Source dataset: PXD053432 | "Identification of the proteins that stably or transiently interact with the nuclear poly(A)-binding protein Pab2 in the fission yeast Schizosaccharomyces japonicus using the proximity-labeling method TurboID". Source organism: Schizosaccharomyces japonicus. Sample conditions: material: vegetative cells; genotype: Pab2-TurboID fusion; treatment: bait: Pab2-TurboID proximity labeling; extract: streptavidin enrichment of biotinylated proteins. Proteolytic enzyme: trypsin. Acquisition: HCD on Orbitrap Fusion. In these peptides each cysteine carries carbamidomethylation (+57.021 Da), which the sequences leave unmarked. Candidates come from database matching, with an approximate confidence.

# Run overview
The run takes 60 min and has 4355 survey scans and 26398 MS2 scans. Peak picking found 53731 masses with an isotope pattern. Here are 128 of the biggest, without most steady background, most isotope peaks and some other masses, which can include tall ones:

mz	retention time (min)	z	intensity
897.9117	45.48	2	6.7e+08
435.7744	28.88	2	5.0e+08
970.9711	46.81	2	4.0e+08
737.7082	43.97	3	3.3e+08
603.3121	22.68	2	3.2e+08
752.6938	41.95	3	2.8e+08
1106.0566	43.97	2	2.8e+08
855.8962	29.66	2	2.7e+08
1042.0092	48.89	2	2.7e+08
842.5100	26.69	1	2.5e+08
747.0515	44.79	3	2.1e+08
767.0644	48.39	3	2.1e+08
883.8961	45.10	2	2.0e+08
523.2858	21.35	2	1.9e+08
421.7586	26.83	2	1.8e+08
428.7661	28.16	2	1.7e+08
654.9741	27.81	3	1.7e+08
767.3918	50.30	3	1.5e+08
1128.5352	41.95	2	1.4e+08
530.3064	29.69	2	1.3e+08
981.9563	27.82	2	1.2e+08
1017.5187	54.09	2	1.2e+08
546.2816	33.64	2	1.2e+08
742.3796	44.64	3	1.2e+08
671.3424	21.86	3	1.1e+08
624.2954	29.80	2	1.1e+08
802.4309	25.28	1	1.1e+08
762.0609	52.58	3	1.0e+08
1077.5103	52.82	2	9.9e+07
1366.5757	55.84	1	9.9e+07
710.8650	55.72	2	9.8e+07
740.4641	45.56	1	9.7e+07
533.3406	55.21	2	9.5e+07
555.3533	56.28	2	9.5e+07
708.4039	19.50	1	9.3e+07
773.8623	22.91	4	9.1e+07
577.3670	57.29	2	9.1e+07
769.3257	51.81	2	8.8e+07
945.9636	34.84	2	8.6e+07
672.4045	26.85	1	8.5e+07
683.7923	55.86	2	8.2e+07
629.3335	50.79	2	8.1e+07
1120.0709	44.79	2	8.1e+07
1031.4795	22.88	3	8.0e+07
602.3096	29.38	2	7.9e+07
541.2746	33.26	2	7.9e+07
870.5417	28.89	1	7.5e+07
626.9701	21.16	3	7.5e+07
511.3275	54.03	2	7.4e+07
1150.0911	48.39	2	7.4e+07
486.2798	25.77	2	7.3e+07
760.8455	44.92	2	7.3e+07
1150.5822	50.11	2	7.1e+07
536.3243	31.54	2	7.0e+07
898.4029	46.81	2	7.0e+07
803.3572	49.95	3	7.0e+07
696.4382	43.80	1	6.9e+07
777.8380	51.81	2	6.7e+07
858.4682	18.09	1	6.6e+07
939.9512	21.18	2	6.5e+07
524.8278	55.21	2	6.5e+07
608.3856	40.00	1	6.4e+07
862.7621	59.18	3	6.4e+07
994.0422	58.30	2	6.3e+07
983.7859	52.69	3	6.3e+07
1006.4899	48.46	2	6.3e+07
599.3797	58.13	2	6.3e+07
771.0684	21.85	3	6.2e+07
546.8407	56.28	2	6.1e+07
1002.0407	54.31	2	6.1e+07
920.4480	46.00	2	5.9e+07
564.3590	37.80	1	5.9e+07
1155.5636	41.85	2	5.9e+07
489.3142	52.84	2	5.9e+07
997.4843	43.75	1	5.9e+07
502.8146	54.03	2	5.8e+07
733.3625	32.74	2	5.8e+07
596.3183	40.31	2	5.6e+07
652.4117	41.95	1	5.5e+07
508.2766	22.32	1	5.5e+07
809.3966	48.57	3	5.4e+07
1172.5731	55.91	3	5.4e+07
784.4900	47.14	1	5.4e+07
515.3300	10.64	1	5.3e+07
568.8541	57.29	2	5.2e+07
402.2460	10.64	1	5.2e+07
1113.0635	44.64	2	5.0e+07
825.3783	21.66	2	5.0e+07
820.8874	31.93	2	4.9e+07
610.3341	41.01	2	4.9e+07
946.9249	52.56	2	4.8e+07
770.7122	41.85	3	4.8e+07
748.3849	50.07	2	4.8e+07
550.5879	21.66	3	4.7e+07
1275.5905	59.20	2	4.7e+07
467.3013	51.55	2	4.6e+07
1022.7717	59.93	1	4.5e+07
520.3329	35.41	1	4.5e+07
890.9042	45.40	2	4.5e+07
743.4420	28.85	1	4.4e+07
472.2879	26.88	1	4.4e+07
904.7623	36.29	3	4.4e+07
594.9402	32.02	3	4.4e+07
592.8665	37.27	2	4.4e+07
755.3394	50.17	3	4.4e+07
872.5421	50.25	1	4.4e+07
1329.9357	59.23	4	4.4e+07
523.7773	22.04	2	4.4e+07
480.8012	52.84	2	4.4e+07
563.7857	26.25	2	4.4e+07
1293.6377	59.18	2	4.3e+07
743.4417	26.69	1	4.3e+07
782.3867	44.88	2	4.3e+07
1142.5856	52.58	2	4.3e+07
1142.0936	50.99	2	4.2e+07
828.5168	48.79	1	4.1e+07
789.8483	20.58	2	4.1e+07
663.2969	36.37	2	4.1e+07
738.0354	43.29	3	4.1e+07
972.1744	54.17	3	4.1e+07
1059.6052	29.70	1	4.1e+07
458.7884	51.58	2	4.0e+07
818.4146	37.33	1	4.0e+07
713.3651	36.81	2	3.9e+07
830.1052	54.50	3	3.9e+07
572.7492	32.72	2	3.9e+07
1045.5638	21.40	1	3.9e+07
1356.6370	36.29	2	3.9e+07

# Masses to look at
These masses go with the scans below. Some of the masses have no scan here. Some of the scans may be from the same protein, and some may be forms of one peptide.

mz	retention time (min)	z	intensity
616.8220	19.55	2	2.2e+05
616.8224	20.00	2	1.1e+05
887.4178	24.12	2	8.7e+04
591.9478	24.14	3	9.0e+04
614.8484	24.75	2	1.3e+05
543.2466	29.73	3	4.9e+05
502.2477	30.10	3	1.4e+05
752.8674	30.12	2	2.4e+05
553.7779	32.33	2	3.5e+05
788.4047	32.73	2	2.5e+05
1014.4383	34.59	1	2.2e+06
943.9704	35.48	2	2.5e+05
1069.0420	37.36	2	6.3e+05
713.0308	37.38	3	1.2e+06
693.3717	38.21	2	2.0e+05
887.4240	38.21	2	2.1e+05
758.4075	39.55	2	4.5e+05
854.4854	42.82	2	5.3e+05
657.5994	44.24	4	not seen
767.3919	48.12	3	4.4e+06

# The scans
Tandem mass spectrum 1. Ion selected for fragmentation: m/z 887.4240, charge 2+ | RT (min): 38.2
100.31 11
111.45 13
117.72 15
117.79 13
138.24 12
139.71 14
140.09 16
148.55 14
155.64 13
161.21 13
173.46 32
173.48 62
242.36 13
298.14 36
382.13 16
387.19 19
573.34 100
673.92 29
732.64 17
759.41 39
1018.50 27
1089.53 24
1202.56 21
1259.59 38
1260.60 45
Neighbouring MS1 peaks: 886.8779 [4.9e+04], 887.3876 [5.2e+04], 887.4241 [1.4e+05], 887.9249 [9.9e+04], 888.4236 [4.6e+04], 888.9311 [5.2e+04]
What each peak is: 298.14 [b(3)-H2O] | 387.19 [b(4)] | 573.34 [y(5)] | 759.41 [y(6)] | 1202.56 [y(10)] | 1259.59 [y(11)]
Proposed peptides:
1) DSLAQGNAEEWPVTTR | 0.90
Source protein: AAA family ATPase Rix7 (rix7, B6K792)

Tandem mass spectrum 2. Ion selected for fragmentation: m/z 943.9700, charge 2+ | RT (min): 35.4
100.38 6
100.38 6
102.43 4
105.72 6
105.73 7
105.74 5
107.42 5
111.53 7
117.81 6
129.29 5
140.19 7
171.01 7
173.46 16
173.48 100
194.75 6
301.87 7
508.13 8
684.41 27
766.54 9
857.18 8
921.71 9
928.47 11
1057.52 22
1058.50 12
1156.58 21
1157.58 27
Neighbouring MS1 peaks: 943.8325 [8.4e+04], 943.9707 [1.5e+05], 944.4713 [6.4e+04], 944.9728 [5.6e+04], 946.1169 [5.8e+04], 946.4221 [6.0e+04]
What each peak is: 684.41 [y(6)] | 928.47 [y(8)] | 1057.52 [y(9)] | 1156.58 [y(10)] | 1157.58 [y(10) isotope]
Proposed peptides:
1) NLTESSVVEEDPQLQAK | 0.90
Source protein: Uncharacterized protein (SJAG_01815, B6JYZ2)

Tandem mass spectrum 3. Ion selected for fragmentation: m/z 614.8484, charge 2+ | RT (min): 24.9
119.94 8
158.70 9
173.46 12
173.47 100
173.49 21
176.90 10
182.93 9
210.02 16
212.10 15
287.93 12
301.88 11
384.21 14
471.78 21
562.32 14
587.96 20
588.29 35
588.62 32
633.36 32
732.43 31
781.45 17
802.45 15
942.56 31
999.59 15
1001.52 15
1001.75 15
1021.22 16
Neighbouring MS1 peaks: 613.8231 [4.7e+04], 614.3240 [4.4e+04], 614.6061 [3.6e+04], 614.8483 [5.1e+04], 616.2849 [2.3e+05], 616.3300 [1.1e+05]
What each peak is: 212.10 [b(3)-H2O] | 471.78 [y(9)²⁺] | 562.32 [y(5)] | 633.36 [y(6)] | 732.43 [y(7)] | 942.56 [y(9)] | 999.59 [y(10)]
Proposed peptides:
1) ASAGPLVASQTVK | 0.90
Source protein: Proteasome subunit beta (pts1, B6K889)

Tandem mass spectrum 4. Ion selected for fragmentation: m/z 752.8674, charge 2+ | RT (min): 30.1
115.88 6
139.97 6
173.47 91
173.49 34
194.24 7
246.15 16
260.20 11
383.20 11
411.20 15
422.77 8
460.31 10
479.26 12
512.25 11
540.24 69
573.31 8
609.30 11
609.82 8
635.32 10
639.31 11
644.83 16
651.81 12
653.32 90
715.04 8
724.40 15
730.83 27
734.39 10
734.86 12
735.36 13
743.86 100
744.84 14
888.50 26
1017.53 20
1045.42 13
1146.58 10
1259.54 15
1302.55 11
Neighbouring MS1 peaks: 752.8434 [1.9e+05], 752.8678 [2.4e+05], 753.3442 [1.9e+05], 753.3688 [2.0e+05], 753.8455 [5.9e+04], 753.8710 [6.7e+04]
What each peak is: 260.20 [y(2)] | 460.31 [y(4)] | 644.83 [y(11)²⁺] | 743.86 [p-H2O²⁺] | 888.50 [y(7)] | 1017.53 [y(8)] | 1045.42 [b(9)] | 1146.58 [y(9)]
Proposed peptides:
1) ESAAEEHYQSILK | 0.99
Source protein: Eukaryotic translation initiation factor 2 subunit gamma (tif213, B6JVQ1)

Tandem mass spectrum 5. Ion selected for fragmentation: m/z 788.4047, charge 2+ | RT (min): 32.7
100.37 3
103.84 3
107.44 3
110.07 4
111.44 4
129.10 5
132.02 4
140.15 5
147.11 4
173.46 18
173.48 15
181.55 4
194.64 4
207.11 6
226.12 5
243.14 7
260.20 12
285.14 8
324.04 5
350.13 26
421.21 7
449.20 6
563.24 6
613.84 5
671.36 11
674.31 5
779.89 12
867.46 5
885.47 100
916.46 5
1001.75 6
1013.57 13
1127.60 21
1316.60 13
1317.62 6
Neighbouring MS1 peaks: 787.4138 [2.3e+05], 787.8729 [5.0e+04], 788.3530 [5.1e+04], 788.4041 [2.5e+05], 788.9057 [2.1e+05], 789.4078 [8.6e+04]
What each peak is: 129.10 [y(1)-H2O] | 147.11 [y(1)] | 207.11 [a(2)] | 226.12 [int. PGA] | 243.14 [int. NK] | 260.20 [y(2)] | 350.13 [b(3)] | 421.21 [a(4)] | 449.20 [b(4)] | 563.24 [b(5)] | 613.84 [y(12)²⁺] | 671.36 [y(13)²⁺] | 674.31 [b(6)-NH3] | 779.89 [p-NH3²⁺] | 867.46 [y(9)-H2O] | 885.47 [y(9)] | 916.46 [b(9)] | 1013.57 [y(10)] | 1127.60 [y(11)] | 1316.60 [b(13)]
Proposed peptides:
1) SFDVNKPGAGVEDLK | 0.99
Source protein: Eukaryotic translation initiation factor 2 subunit gamma (tif213, B6JVQ1)

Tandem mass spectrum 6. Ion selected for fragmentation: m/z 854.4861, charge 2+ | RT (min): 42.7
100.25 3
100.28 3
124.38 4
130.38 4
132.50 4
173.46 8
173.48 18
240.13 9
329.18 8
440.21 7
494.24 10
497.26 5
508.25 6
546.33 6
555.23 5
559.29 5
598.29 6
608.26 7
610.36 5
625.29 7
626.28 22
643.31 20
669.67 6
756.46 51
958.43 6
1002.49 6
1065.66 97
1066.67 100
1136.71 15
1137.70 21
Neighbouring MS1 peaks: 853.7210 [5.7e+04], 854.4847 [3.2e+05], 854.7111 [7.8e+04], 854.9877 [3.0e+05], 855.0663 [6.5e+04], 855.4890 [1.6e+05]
What each peak is: 240.13 [b(3)-H2O] | 329.18 [b(4)] | 440.21 [b(5)-H2O] | 546.33 [y(5)] | 555.23 [b(6)-NH3] | 610.36 [int. PISAQL] | 625.29 [b(7)-H2O] | 626.28 [b(7)-NH3] | 643.31 [b(7)] | 756.46 [y(7)] | 1065.66 [y(10)] | 1066.67 [y(10) isotope] | 1136.71 [y(11)] | 1137.70 [y(11) isotope]
Proposed peptides:
1) GTVAENAPIVPISAQLK | 0.90
Source protein: Eukaryotic translation initiation factor 2 subunit gamma (tif213, B6JVQ1)

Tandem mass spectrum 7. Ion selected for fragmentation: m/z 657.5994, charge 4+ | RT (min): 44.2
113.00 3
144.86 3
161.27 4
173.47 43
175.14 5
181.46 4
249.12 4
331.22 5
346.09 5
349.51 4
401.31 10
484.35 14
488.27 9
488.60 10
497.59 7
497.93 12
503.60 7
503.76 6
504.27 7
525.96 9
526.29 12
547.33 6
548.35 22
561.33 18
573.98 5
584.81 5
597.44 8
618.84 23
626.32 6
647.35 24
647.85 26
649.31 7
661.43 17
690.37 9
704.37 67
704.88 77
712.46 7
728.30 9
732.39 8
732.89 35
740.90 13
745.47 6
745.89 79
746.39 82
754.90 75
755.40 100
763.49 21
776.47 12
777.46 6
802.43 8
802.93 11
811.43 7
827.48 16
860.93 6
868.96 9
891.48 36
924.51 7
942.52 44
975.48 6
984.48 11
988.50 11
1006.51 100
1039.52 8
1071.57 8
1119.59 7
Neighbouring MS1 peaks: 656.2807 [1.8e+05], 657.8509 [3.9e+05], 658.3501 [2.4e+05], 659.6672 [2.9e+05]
What each peak is: -
Proposed peptides: no peptide assigned

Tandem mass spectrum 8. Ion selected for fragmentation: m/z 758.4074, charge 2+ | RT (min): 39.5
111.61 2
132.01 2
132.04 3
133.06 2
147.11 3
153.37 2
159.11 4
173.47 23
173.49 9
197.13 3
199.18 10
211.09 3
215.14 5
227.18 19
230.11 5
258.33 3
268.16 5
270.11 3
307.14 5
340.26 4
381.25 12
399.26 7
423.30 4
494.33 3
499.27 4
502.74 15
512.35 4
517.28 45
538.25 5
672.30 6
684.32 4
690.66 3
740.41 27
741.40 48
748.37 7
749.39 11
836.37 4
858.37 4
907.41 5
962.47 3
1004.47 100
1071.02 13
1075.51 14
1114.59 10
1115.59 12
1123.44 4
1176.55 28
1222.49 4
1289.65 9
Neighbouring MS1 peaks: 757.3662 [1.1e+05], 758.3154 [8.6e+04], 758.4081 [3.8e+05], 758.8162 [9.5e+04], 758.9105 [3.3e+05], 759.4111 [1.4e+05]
What each peak is: 147.11 [y(1)] | 197.13 [int. LT-H2O] | 199.18 [a(2)] | 215.14 [int. LT] | 227.18 [b(2)] | 340.26 [b(3)] | 399.26 [int. LLTA] | 423.30 [b(4)-H2O] | 494.33 [b(5)-H2O] | 502.74 [y(9)²⁺] | 512.35 [b(5)] | 538.25 [y(10)²⁺] | 672.30 [int. PACTEI] | 749.39 [p-H2O²⁺] | 836.37 [y(7)] | 907.41 [y(8)] | 1004.47 [y(9)] | 1075.51 [y(10)] | 1176.55 [y(11)] | 1289.65 [y(12)]
Proposed peptides:
1) ILLTAPACTEIGEK | 0.99
Source protein: Eukaryotic translation initiation factor 2 subunit gamma (tif213, B6JVQ1)

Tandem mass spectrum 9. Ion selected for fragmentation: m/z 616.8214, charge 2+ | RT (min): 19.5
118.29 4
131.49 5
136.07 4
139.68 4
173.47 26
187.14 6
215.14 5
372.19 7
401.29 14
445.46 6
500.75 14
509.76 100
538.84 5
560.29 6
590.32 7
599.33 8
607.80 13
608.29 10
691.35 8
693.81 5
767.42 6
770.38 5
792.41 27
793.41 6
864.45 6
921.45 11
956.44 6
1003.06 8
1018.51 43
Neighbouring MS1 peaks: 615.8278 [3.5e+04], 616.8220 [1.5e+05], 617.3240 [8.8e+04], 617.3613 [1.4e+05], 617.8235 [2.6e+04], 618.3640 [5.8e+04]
What each peak is: 187.14 [a(2)] | 215.14 [b(2)] | 500.75 [y(9)-H2O²⁺] | 509.76 [y(9)²⁺] | 560.29 [y(10)²⁺] | 590.32 [y(5)] | 607.80 [p-H2O²⁺] | 691.35 [y(6)] | 792.41 [y(7)] | 921.45 [y(8)] | 1018.51 [y(9)]
Proposed peptides:
1) LTPETTNESLK | 0.99
Source protein: Uncharacterized protein (SJAG_01815, B6JYZ2)

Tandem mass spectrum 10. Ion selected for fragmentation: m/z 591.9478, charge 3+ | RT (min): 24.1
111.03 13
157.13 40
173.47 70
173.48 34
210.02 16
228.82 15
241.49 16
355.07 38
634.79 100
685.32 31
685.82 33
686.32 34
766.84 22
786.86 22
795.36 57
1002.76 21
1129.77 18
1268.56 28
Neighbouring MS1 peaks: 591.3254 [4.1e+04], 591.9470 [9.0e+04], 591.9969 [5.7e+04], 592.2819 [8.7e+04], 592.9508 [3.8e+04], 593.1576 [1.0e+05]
What each peak is: 157.13 [a(2)] | 634.79 [y(11)²⁺] | 685.32 [y(12)²⁺] | 685.82 [y(12)²⁺ isotope] | 686.32 [y(12)²⁺ 2nd isotope] | 766.84 [y(13)²⁺] | 786.86 [y(14)-NH3²⁺] | 795.36 [y(14)²⁺] | 1268.56 [y(11)]
Proposed peptides:
1) ALGYTPEEEHAENVSK | 0.90
Source protein: Ribosome assembly factor mrt4 (mrt4, B6K4B2)

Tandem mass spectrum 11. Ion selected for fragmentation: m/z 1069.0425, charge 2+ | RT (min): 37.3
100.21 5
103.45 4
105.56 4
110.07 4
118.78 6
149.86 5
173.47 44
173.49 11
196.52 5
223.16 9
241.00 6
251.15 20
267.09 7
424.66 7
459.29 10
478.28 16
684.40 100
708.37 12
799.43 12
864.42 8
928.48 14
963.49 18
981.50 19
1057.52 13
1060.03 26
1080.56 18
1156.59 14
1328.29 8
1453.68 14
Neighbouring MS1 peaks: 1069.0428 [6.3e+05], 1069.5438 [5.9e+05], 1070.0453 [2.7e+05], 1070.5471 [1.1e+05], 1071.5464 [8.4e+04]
Compared with scan 2, this peptide measures about 250.14 Da heavier. Recurring here: scan 2's y(6), y(8), y(9) and y(10).
What each peak is: 110.07 [imm(H)] | 223.16 [a(2)] | 251.15 [b(2)] | 459.29 [y(4)] | 478.28 [b(4)] | 684.40 [y(6)] | 708.37 [b(6)] | 799.43 [y(7)] | 864.42 [b(8)-H2O] | 928.48 [y(8)] | 963.49 [b(9)-H2O] | 981.50 [b(9)] | 1057.52 [y(9)] | 1060.03 [p-H2O²⁺] | 1080.56 [b(10)] | 1156.59 [y(10)] | 1453.68 [b(13)]
Proposed peptides:
1) HLNLTESSVVEEDPQLQAK | 0.99
Source protein: Uncharacterized protein (SJAG_01815, B6JYZ2)

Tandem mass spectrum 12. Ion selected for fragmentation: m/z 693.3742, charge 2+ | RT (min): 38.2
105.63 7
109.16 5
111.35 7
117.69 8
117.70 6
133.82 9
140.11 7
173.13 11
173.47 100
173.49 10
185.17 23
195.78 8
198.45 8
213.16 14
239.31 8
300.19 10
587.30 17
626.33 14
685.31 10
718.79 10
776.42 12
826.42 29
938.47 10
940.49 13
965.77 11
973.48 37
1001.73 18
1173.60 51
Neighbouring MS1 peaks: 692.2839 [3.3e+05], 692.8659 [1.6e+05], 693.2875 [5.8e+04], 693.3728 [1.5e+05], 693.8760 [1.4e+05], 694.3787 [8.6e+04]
What each peak is: 185.17 [a(2)] | 213.16 [b(2)] | 300.19 [b(3)] | 587.30 [y(10)²⁺] | 626.33 [y(5)] | 826.42 [y(7)] | 973.48 [y(8)] | 1173.60 [y(10)]
Proposed peptides:
1) IVSLFAEHNDLK | 0.90
Source protein: Eukaryotic translation initiation factor 2 subunit gamma (tif213, B6JVQ1)

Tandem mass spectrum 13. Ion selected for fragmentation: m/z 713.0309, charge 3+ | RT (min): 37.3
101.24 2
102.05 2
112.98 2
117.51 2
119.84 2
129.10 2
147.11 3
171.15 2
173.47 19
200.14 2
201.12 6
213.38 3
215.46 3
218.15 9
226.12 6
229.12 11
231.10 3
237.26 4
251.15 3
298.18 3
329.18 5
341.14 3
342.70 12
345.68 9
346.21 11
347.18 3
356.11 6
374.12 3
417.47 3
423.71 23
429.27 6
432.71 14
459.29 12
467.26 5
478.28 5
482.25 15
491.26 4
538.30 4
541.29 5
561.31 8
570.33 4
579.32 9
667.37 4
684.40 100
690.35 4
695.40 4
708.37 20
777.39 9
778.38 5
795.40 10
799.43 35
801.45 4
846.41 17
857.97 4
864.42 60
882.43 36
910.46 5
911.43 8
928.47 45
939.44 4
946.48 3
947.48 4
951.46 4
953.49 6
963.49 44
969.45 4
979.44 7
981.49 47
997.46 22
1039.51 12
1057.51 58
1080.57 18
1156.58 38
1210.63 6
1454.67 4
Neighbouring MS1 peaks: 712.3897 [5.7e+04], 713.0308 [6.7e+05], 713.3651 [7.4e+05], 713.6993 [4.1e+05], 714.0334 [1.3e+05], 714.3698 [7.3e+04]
The same neutral mass as scan 11, at another charge and at about the same time. Recurring here: scan 11's b(9), b(10), y(4), y(6), y(7), y(8), y(9) and y(10).
What each peak is: 102.05 [imm(E)] | 129.10 [y(1)-H2O] | 147.11 [y(1)] | 200.14 [y(2)-H2O] | 201.12 [y(2)-NH3] | 218.15 [y(2)] | 226.12 [int. PQ] | 229.12 [int. VE] | 231.10 [int. TE] | 251.15 [b(2)] | 329.18 [y(3)-NH3] | 342.70 [y(6)²⁺] | 345.68 [b(6)-H2O²⁺] | 346.21 [y(3)] | 356.11 [int. EED-H2O] | 374.12 [int. EED] | 432.71 [b(8)-H2O²⁺] | 459.29 [y(4)] | 467.26 [int. PQLQ] | 478.28 [b(4)] | 482.25 [b(9)-H2O²⁺] | 491.26 [b(9)²⁺] | 538.30 [int. PQLQA] | 561.31 [b(5)-H2O] | 570.33 [y(5)-NH3] | 579.32 [b(5)] | 667.37 [y(6)-NH3] | 684.40 [y(6)] | 690.35 [b(6)-H2O] | 708.37 [b(6)] | 777.39 [b(7)-H2O] | 795.40 [b(7)] | 799.43 [y(7)] | 864.42 [b(8)-H2O] | 882.43 [b(8)] | 910.46 [y(8)-H2O] | 928.47 [y(8)] | 951.46 [b(17)-H2O²⁺] | 963.49 [b(9)-H2O] | 981.49 [b(9)] | 1039.51 [y(9)-H2O] | 1057.51 [y(9)] | 1080.57 [b(10)] | 1156.58 [y(10)]
Proposed peptides:
1) HLNLTESSVVEEDPQLQAK | 0.99
Source protein: Uncharacterized protein (SJAG_01815, B6JYZ2)

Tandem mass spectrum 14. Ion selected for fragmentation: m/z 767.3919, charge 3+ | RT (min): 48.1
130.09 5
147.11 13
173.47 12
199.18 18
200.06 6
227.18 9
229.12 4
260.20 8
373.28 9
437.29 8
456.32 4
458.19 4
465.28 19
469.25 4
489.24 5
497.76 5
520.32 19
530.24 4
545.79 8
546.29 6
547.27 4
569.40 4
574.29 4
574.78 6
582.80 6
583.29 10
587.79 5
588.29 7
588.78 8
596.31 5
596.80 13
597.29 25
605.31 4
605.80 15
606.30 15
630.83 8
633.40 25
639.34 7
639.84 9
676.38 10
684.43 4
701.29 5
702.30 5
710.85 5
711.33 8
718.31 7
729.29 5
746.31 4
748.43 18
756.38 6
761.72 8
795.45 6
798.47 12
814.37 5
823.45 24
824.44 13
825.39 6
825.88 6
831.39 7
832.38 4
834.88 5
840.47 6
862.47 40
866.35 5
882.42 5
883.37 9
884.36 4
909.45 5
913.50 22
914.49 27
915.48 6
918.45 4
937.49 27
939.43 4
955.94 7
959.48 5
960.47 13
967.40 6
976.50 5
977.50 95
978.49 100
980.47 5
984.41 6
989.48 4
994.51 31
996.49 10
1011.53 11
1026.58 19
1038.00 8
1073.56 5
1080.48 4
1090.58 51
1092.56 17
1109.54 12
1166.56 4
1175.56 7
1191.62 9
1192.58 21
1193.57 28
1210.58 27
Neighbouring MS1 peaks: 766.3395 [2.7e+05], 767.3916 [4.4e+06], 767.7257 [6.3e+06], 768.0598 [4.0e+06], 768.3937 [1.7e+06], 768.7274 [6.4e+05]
What each peak is: -
Proposed peptides: unknown
Several fragments fit a peptide of similar m/z: IITHPNFNGNTLDNDIM(+15.99)LIK, 3+, precursor 767.06. Ions: 147.11 [y(1)] | 227.18 [b(2)] | 260.20 [y(2)] | 373.28 [y(3)] | 465.28 [b(4)] | 520.32 [y(4)] | 633.40 [y(5)] | 676.38 [b(6)] | 748.43 [y(6)] | 823.45 [b(7)] | 862.47 [y(7)] | 937.49 [b(8)] | 977.50 [y(8)] | 994.51 [b(9)] | 1090.58 [y(9)]

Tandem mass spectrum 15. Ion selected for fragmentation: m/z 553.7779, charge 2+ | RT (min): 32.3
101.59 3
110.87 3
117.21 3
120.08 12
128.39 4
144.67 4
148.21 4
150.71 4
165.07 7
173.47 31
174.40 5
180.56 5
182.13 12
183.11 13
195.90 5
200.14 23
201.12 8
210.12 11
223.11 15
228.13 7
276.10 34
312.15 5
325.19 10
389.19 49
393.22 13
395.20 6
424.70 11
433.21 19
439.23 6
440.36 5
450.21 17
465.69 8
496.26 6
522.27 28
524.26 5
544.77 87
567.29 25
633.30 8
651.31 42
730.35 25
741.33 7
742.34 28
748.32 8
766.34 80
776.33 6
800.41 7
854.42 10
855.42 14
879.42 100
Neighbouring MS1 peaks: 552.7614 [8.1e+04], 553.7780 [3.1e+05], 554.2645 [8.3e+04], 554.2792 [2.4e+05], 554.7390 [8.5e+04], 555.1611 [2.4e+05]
What each peak is: 120.08 [imm(F)] | 200.14 [a(2)] | 210.12 [b(2)-H2O] | 228.13 [b(2)] | 393.22 [y(3)] | 522.27 [y(4)] | 544.77 [p-H2O²⁺] | 633.30 [y(5)-H2O] | 651.31 [y(5)] | 748.32 [y(6)-H2O] | 766.34 [y(6)] | 879.42 [y(7)]
Proposed peptides:
1) QVLDEEFAR | 0.99
Source protein: Uncharacterized protein (SJAG_01815, B6JYZ2)

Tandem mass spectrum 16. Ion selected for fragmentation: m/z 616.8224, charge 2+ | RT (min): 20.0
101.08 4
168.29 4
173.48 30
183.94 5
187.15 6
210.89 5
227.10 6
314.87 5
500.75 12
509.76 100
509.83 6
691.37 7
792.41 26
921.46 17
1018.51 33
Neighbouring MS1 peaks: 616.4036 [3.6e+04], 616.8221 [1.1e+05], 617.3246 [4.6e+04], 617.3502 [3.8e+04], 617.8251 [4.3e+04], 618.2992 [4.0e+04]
Same precursor as scan 9. Recurring here: that scan's y(6), y(7), y(8), y(9) and y(9)²⁺.
What each peak is: 187.15 [a(2)] | 227.10 [int. PE] | 500.75 [y(9)-H2O²⁺] | 509.76 [y(9)²⁺] | 691.37 [y(6)] | 792.41 [y(7)] | 921.46 [y(8)] | 1018.51 [y(9)]
Proposed peptides:
1) LTPETTNESLK | 0.90
Source protein: Uncharacterized protein (SJAG_01815, B6JYZ2)

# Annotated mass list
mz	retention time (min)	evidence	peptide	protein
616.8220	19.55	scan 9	LTPETTNESLK	Uncharacterized protein (B6JYZ2)
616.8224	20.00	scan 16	LTPETTNESLK	Uncharacterized protein (B6JYZ2)
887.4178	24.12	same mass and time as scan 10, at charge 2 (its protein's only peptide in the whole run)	ALGYTPEEEHAENVSK	mrt4 (rests on one peptide)
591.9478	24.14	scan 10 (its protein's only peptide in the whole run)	ALGYTPEEEHAENVSK	mrt4 (rests on one peptide)
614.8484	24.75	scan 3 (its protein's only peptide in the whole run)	ASAGPLVASQTVK	pts1 (rests on one peptide)
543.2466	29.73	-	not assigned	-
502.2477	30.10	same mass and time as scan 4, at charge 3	ESAAEEHYQSILK	tif213
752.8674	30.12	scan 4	ESAAEEHYQSILK	tif213
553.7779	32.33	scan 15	QVLDEEFAR	Uncharacterized protein (B6JYZ2)
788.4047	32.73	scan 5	SFDVNKPGAGVEDLK	tif213
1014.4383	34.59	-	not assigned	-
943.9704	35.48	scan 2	NLTESSVVEEDPQLQAK	Uncharacterized protein (B6JYZ2)
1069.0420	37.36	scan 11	HLNLTESSVVEEDPQLQAK	Uncharacterized protein (B6JYZ2)
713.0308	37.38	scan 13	HLNLTESSVVEEDPQLQAK	Uncharacterized protein (B6JYZ2)
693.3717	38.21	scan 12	IVSLFAEHNDLK	tif213
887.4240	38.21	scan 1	DSLAQGNAEEWPVTTR	rix7
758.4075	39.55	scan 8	ILLTAPACTEIGEK	tif213
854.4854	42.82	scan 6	GTVAENAPIVPISAQLK	tif213
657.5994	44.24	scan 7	not assigned	-
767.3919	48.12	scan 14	not assigned	-

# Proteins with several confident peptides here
- Scans 2, 9, 11, 13, 15 and 16: 4 peptides of Uncharacterized protein (SJAG_01815, B6JYZ2). These scans cover residues 21-39 and 59-78 of its 82 residues.
- Scans 4, 5, 6, 8 and 12: 5 peptides of Eukaryotic translation initiation factor 2 subunit gamma (tif213, B6JVQ1). These scans cover residues 179-191, 195-211, 243-257, 300-311 and 408-421 of its 448 residues.